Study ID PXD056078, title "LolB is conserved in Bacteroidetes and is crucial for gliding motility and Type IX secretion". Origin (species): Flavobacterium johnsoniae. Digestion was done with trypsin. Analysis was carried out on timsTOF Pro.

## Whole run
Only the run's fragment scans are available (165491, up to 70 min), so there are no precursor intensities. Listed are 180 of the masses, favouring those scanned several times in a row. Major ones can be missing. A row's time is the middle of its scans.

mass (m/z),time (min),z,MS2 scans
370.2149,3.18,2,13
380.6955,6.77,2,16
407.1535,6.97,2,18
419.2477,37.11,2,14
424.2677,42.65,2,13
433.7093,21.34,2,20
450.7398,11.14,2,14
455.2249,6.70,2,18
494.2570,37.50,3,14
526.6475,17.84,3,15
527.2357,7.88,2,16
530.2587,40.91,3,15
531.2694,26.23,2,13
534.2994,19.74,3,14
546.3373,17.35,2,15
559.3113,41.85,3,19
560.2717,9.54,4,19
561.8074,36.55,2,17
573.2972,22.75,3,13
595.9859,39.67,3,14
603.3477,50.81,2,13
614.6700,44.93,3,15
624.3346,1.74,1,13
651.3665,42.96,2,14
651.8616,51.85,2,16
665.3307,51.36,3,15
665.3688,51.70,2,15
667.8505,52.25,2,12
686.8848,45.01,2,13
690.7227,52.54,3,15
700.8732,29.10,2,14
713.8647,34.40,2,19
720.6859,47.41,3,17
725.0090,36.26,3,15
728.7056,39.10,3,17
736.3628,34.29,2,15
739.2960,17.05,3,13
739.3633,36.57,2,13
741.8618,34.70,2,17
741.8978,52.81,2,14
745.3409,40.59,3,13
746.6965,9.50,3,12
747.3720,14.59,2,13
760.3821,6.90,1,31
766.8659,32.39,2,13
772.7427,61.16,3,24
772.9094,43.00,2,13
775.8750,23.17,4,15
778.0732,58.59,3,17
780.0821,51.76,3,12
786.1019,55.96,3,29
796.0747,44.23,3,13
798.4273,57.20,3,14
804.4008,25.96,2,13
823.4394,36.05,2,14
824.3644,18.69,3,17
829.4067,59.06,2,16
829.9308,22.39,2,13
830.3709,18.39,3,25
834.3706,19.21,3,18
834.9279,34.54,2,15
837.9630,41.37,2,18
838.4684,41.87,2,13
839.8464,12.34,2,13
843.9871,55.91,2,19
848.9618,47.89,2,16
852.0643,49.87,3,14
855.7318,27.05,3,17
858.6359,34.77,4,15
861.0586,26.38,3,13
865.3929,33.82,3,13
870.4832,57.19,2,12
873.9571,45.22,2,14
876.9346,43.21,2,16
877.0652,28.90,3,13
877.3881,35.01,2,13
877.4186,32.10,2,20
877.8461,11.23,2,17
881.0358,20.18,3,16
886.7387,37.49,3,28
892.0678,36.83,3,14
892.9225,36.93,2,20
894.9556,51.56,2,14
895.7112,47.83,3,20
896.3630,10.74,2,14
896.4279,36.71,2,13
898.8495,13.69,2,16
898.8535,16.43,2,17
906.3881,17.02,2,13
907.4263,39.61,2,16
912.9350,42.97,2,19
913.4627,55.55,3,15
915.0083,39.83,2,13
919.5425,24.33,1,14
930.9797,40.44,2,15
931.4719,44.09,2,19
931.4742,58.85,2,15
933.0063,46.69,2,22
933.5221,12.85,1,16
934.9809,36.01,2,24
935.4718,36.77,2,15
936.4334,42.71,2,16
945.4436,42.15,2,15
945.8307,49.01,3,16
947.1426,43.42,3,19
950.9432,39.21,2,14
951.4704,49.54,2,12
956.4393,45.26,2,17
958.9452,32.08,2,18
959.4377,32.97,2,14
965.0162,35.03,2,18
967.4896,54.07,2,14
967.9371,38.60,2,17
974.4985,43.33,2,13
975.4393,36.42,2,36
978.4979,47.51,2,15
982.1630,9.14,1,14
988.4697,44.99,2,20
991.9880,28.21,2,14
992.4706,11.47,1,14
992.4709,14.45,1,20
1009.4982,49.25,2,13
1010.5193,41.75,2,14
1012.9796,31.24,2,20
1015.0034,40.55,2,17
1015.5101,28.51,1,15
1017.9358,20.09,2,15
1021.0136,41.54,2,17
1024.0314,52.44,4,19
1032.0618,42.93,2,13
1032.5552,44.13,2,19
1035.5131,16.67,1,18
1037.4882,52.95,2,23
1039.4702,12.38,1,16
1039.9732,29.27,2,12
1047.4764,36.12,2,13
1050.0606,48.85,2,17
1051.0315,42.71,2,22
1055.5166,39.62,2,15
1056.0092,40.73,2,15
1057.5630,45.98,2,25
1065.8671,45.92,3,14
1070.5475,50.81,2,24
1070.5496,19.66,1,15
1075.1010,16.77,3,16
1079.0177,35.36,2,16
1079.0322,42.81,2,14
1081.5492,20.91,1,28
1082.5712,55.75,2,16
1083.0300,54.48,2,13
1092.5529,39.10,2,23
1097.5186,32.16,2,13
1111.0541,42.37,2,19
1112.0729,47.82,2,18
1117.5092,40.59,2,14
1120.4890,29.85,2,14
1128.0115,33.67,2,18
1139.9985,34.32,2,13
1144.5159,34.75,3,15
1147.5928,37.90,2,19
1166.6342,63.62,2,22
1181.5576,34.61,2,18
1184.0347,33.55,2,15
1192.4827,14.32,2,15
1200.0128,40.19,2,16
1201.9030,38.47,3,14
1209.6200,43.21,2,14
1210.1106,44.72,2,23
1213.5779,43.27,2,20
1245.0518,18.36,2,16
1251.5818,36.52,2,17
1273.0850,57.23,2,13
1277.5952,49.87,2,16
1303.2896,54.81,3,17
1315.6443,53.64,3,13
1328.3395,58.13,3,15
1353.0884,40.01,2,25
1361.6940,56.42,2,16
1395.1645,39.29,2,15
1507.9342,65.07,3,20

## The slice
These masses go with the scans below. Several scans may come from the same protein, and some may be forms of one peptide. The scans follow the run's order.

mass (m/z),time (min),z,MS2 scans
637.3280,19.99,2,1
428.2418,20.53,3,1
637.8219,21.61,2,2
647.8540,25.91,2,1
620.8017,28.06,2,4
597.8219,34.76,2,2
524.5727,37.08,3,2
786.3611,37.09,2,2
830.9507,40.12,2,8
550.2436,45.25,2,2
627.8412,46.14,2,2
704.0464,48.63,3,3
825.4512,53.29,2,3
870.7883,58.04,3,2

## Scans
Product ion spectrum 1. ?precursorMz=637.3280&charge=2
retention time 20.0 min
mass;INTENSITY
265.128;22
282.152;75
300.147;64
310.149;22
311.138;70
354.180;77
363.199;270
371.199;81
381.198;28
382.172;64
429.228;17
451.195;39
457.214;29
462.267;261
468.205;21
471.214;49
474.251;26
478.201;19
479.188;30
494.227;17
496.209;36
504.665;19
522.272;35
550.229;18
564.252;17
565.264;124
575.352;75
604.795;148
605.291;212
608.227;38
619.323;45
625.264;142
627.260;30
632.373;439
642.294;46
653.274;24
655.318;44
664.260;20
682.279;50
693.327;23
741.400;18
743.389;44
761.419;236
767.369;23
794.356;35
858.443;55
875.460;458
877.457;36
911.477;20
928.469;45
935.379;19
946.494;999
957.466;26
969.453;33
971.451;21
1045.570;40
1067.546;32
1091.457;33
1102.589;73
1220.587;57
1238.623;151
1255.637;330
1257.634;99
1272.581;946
Peak annotations: 310.149 is b4-H2O; 311.138 is b4-NH3; 363.199 is y3; 382.172 is b5-NH3; 429.228 is y8-H2O++; 462.267 is y4; 496.209 is b6-NH3; 575.352 is y5; 625.264 is b7-NH3; 632.373 is y6; 682.279 is b8-NH3; 761.419 is y7; 858.443 is y8-NH3; 875.460 is y8; 946.494 is y9; 1045.570 is y10; 1102.589 is y11
Candidates:
1. GNGVANEGIVSTR: high

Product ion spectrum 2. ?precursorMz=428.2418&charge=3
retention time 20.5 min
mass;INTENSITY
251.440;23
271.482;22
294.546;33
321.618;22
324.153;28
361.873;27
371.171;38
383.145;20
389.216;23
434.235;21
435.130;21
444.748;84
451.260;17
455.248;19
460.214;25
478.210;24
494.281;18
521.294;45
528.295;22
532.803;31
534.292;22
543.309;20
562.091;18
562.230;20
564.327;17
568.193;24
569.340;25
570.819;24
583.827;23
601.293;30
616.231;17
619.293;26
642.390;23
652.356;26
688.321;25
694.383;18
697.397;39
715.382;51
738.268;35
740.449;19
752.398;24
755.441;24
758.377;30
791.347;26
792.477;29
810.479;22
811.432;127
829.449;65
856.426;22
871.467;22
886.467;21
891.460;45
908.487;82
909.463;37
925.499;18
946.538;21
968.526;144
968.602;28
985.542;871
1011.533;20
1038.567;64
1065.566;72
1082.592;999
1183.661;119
Peak annotations: 389.216 is y3; 444.748 is y7++; 532.803 is y9-H2O++; 601.293 is y5-H2O; 619.293 is y5; 694.383 is int PPLRTE; 758.377 is y6-NH3; 871.467 is y7-NH3; 968.526 is y8-NH3; 985.542 is y8; 1065.566 is y9-NH3; 1082.592 is y9; 1183.661 is y10
Candidates:
1. VTPPLRTEVDR: high

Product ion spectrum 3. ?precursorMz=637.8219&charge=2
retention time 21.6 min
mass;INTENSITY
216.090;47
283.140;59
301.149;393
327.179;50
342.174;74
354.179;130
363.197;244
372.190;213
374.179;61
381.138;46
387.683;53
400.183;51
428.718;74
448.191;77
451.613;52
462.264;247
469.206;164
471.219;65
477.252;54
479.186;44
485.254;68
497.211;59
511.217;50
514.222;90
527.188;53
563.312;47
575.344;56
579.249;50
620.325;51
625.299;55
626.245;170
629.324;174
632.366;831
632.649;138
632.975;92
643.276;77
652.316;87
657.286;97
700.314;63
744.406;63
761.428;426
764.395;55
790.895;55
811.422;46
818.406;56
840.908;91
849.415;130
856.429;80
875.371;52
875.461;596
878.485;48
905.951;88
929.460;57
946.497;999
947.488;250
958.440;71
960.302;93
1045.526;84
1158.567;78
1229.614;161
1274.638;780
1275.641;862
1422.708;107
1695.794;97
Relative to scan 1, the neutral mass is about 0.99 Da heavier. The peaks in common include that scan's y3, y4, y5, y6, y7, y8 and y9.
Peak annotations: 342.174 is int GVAN; 363.197 is y3; 372.190 is a5; 400.183 is b5; 462.264 is y4; 514.222 is b6; 575.344 is y5; 626.245 is b7-NH3; 632.366 is y6; 643.276 is b7; 761.428 is y7; 875.461 is y8; 929.460 is y9-NH3; 946.497 is y9; 1274.638 is parent; 1275.641 is parent isotope
Candidates:
1. GN(+0.98)GVANEGIVSTR: fairly high

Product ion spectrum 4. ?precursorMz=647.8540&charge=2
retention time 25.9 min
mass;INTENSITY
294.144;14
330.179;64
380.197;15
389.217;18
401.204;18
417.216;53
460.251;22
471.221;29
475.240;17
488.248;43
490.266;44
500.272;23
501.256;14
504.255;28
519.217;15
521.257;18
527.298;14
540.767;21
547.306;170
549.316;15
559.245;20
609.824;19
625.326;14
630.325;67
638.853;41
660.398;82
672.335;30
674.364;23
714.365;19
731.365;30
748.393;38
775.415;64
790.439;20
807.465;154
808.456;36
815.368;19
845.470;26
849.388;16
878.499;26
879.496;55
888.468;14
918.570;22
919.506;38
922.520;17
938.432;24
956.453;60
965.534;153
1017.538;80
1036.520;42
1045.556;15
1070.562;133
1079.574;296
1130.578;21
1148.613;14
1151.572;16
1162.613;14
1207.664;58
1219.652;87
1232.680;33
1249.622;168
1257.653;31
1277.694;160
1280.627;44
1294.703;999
Peak annotations: 330.179 is b3; 389.217 is a4; 401.204 is int LGTE; 417.216 is b4; 460.251 is a5; 471.221 is b5-NH3; 488.248 is b5; 547.306 is y5; 638.853 is parent-H2O++; 660.398 is y6; 731.365 is b7-NH3; 748.393 is b7; 790.439 is y7-NH3; 807.465 is y7; 878.499 is y8; 888.468 is b9-H2O; 965.534 is y9; 1079.574 is y10; 1130.578 is b11-H2O; 1148.613 is b11; 1207.664 is y11; 1294.703 is parent
Candidates:
1. SKNSAFLGTELK: medium
2. SKNSAFLGTEIK: very low

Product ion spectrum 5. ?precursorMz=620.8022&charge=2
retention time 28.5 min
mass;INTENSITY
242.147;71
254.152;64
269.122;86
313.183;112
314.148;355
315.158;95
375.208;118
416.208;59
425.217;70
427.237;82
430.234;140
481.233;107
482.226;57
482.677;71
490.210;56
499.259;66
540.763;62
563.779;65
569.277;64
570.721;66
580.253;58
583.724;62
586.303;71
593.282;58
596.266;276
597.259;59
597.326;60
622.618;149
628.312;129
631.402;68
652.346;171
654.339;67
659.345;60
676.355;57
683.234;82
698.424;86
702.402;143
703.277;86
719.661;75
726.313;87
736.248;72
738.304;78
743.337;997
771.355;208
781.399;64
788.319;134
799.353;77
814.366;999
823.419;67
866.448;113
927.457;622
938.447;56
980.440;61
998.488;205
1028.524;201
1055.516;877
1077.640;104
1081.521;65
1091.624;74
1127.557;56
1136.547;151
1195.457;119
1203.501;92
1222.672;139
Peak annotations: 314.148 is b4; 427.237 is b5; 481.233 is b6-NH3; 563.779 is y11++; 596.266 is y5; 628.312 is b7-NH3; 726.313 is y6-NH3; 743.337 is y6; 814.366 is y7; 927.457 is y8; 980.440 is b10; 998.488 is y9; 1055.516 is y10
Candidates:
1. NAGAIAFGDYNK: high

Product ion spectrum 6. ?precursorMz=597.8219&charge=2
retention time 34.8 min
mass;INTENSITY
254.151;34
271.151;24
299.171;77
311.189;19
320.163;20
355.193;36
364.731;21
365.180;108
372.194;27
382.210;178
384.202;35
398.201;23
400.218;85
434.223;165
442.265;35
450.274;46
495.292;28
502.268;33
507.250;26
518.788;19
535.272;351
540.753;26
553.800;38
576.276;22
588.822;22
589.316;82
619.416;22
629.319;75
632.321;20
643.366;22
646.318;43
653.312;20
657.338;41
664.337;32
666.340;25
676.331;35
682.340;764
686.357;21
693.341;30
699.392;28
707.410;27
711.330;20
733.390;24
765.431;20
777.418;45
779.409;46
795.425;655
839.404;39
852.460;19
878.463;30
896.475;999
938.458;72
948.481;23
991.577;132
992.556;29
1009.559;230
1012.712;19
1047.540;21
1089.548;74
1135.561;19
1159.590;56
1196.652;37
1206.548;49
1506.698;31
Peak annotations: 299.171 is b3; 382.210 is b4-H2O; 400.218 is b4; 434.223 is y4; 442.265 is int NITL; 495.292 is b5-H2O; 535.272 is y5; 588.822 is parent-H2O++; 664.337 is y6-H2O; 682.340 is y6; 777.418 is y7-H2O; 795.425 is y7; 878.463 is y8-H2O; 896.475 is y8; 1009.559 is y9
Candidates:
1. ANITLFTTEGK: high

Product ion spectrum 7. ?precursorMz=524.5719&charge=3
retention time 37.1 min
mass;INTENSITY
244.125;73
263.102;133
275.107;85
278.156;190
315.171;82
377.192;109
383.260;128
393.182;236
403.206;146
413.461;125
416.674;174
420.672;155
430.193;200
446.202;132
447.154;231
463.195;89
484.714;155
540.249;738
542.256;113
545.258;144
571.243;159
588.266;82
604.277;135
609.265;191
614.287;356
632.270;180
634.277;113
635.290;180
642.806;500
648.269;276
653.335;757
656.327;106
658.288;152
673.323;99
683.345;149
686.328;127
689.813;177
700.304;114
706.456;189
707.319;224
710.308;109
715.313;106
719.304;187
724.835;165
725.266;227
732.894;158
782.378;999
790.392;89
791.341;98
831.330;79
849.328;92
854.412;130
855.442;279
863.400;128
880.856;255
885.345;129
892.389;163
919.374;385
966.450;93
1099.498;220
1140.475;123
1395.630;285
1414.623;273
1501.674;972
Peak annotations: 263.102 is int FD; 278.156 is y2; 393.182 is y3; 430.193 is int EGKD; 447.154 is int DMAE; 540.249 is y4; 571.243 is b6-NH3; 588.266 is b6; 614.287 is y10++; 642.806 is y11++; 653.335 is y5; 707.319 is y12++; 719.304 is b7; 782.378 is y6; 919.374 is b9; 966.450 is y8-H2O; 1099.498 is y9; 1395.630 is y12-H2O
Candidates:
1. ASEGKDMAELFDMK: high

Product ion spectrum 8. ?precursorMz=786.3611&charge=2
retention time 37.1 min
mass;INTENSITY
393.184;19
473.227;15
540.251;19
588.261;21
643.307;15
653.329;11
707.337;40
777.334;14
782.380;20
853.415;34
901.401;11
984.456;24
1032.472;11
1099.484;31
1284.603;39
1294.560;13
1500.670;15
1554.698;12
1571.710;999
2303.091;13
The same neutral mass as scan 7, at another charge and at about the same time. Recurring here: scan 7's b6, y3, y4, y5, y6 and y9.
Peak annotations: 393.184 is y3; 473.227 is b5; 540.251 is y4; 588.261 is b6; 653.329 is y5; 707.337 is y12++; 782.380 is y6; 853.415 is y7; 984.456 is y8; 1032.472 is b10; 1099.484 is y9; 1284.603 is y11; 1294.560 is b12; 1500.670 is y13; 1571.710 is parent
Candidates:
1. ASEGKDMAELFDMK: high

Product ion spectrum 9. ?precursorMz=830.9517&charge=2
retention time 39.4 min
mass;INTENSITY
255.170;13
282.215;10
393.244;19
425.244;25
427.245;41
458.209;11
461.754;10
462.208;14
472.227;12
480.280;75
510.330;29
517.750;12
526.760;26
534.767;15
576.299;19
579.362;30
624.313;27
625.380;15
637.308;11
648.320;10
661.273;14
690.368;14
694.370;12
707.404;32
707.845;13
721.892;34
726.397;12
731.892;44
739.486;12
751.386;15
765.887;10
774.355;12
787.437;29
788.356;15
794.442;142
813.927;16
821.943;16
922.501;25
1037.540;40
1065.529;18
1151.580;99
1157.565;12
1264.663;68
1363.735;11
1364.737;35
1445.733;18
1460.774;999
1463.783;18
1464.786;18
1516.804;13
Peak annotations: 393.244 is y3; 461.754 is y8++; 480.280 is y4; 510.330 is b5; 576.299 is y10++; 624.313 is y11-NH3++; 707.404 is y6; 721.892 is y13-H2O++; 787.437 is y14++; 794.442 is y7; 821.943 is parent-H2O++; 922.501 is y8; 1065.529 is b10-NH3; 1151.580 is y10; 1264.663 is y11; 1363.735 is y12; 1460.774 is y13
Candidates:
1. SLPVIDNQSQVSFVK: high

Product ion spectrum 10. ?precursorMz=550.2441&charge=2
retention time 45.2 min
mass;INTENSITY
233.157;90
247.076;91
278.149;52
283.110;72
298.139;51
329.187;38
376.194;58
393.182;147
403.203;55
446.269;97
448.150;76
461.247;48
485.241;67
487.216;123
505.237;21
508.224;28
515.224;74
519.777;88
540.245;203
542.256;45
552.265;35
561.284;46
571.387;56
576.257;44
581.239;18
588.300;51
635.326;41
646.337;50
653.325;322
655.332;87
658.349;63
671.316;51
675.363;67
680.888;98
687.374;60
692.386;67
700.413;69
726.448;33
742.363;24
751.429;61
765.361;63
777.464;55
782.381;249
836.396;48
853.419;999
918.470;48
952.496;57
Compared with scan 7, this peptide measures about 472.22 Da lighter. Recurring here: that scan's y2, y3, y4, y5 and y6. Shifted by that mass: that scan's b7 to 247.076 (b2 here).
Peak annotations: 247.076 is b2; 278.149 is y2; 393.182 is y3; 540.245 is y4; 635.326 is y5-H2O; 653.325 is y5; 765.361 is y6-NH3; 782.381 is y6; 836.396 is y7-NH3; 853.419 is y7
Candidates:
1. DMAELFDMK: high

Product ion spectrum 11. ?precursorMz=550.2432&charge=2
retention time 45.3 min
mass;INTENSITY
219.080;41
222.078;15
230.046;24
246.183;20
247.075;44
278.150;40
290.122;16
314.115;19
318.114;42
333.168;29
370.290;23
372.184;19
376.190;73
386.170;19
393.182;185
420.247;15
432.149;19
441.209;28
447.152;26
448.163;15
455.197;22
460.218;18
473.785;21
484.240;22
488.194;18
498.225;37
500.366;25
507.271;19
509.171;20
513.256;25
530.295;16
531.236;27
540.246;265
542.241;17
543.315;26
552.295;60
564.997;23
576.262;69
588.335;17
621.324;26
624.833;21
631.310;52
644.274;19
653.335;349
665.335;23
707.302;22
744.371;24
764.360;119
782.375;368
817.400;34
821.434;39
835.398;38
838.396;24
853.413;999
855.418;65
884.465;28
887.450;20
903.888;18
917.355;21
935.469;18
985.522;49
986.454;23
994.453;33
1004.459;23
Same precursor as scan 10 and at about the same time. Shared peaks include scan 10's b2, y2, y3, y4, y5, y6 and y7.
Peak annotations: 219.080 is a2; 247.075 is b2; 278.150 is y2; 290.122 is a3; 318.114 is b3; 376.190 is int LFD; 393.182 is y3; 447.152 is b4; 540.246 is y4; 653.335 is y5; 707.302 is b6; 764.360 is y6-H2O; 782.375 is y6; 835.398 is y7-H2O; 853.413 is y7
Candidates:
1. DMAELFDMK: high

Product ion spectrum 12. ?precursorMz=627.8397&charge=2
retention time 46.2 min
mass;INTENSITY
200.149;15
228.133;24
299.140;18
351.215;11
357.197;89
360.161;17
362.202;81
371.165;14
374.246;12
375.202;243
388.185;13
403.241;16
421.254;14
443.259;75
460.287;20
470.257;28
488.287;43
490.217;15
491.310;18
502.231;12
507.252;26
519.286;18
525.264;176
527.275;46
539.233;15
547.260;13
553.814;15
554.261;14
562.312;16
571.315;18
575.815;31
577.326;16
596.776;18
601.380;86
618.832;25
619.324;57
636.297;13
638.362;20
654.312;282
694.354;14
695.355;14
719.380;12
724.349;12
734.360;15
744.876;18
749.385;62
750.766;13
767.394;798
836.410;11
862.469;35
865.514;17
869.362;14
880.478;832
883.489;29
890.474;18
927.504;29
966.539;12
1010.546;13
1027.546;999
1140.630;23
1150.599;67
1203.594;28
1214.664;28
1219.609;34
Peak annotations: 228.133 is b2; 357.197 is b3-H2O; 362.202 is y4; 374.246 is int LFL; 375.202 is b3; 488.287 is b4; 507.252 is y5-H2O; 525.264 is y5; 562.312 is y10-NH3++; 618.832 is parent-H2O++; 619.324 is parent-NH3++; 636.297 is y6-H2O; 654.312 is y6; 749.385 is y7-H2O; 767.394 is y7; 862.469 is y8-H2O; 880.478 is y8; 1027.546 is y9; 1140.630 is y10
Candidates:
1. NLFLLEYTGGK: high

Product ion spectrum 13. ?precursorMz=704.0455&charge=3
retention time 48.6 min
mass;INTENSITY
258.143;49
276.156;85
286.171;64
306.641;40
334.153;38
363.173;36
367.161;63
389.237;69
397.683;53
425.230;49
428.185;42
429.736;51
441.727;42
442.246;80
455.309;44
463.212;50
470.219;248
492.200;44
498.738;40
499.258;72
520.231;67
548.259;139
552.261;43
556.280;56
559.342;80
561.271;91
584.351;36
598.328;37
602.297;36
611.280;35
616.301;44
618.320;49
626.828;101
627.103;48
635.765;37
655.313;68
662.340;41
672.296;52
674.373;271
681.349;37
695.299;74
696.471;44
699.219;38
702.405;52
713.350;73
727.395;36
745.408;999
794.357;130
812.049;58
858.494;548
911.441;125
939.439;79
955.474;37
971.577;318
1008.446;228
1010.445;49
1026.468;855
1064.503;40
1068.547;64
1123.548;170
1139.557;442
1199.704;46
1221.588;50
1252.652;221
Peak annotations: 258.143 is y2-H2O; 276.156 is y2; 389.237 is y3; 397.683 is b7-H2O++; 559.342 is y5; 561.271 is b10-H2O++; 626.828 is b11++; 674.373 is y6; 727.395 is y7-H2O; 745.408 is y7; 794.357 is b7-H2O; 858.494 is y8; 911.441 is b8; 971.577 is y9; 1008.446 is b9-H2O; 1026.468 is b9; 1139.557 is b10; 1199.704 is y11; 1252.652 is b11
Candidates:
1. SPFHNQTVDLLIADGLIEK: high

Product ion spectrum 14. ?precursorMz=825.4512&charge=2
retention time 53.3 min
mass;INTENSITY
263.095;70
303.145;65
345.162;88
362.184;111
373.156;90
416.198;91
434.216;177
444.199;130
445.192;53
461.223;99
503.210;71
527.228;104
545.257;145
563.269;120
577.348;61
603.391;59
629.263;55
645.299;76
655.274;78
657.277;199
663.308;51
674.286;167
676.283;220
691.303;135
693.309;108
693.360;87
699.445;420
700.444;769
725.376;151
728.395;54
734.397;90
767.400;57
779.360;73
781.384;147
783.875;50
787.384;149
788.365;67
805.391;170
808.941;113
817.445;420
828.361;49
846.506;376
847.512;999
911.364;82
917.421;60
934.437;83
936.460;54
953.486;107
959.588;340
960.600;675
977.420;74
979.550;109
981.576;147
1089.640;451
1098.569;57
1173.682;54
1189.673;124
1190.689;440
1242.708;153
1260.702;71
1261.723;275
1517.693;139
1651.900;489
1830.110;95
Peak annotations: 373.156 is b4-NH3; 461.223 is b5; 663.308 is a7; 674.286 is b7-NH3; 691.303 is b7; 699.445 is y7; 846.506 is y8; 934.437 is b9-NH3; 959.588 is y9; 1189.673 is y11; 1242.708 is y12-H2O; 1260.702 is y12
Candidates:
1. ANGFATEIFPIGALTK: fairly high

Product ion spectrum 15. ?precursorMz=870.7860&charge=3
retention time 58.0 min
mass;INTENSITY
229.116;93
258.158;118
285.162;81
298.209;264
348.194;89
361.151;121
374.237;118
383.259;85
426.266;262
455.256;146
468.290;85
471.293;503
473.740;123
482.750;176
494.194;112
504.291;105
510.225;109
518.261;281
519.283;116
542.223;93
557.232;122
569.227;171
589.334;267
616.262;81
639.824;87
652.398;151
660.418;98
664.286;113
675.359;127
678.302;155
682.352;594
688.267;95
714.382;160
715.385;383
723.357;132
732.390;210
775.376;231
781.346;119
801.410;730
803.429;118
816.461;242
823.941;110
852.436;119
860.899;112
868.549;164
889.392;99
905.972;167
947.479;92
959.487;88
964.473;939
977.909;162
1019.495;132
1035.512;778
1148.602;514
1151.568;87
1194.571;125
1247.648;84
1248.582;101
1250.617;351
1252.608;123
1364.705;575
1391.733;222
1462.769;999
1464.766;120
Peak annotations: 298.209 is b3; 348.194 is int IAY; 374.237 is y3; 426.266 is b4; 471.293 is y4; 473.740 is y8-H2O++; 482.750 is y8++; 518.261 is y9++; 589.334 is b5; 714.382 is y6; 801.410 is y7; 816.461 is b7; 964.473 is y8; 1035.512 is y9; 1148.602 is y10; 1247.648 is y11; 1250.617 is b11; 1462.769 is b13
Candidates:
1. IALQYVQDFDGLVIAYSQDPNIK: high

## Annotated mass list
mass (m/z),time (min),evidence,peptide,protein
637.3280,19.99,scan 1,GNGVANEGIVSTR,Amidohydrolase (A5FH47)
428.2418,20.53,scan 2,VTPPLRTEVDR,Amidohydrolase (A5FH47)
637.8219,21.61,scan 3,GN(+0.98)GVANEGIVSTR,Amidohydrolase (A5FH47)
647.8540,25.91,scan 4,SKNSAFLGTELK (I or L uncertain),Amidohydrolase (A5FH47)
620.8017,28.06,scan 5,NAGAIAFGDYNK,Amidohydrolase (A5FH47)
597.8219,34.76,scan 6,ANITLFTTEGK,Amidohydrolase (A5FH47)
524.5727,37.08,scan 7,ASEGKDMAELFDMK,Amidohydrolase (A5FH47)
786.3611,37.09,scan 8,ASEGKDMAELFDMK,Amidohydrolase (A5FH47)
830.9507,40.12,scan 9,SLPVIDNQSQVSFVK,Amidohydrolase (A5FH47)
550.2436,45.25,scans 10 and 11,DMAELFDMK,Amidohydrolase (A5FH47)
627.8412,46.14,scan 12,NLFLLEYTGGK,Amidohydrolase (A5FH47)
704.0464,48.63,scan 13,SPFHNQTVDLLIADGLIEK,Amidohydrolase (A5FH47)
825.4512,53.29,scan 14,ANGFATEIFPIGALTK,Amidohydrolase (A5FH47)
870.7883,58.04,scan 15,IALQYVQDFDGLVIAYSQDPNIK,Amidohydrolase (A5FH47)

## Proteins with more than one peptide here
- Scans 1, 2, 3, 4, 5, 6, 7, 8, 9, 10, 11, 12, 13, 14 and 15: 12 peptides of Amidohydrolase (Fjoh_2449, A5FH47). These scans cover residues 15-33, 96-110, 113-154, 164-199, 217-227, 277-287, 368-378 and 390-401 of its 416 residues.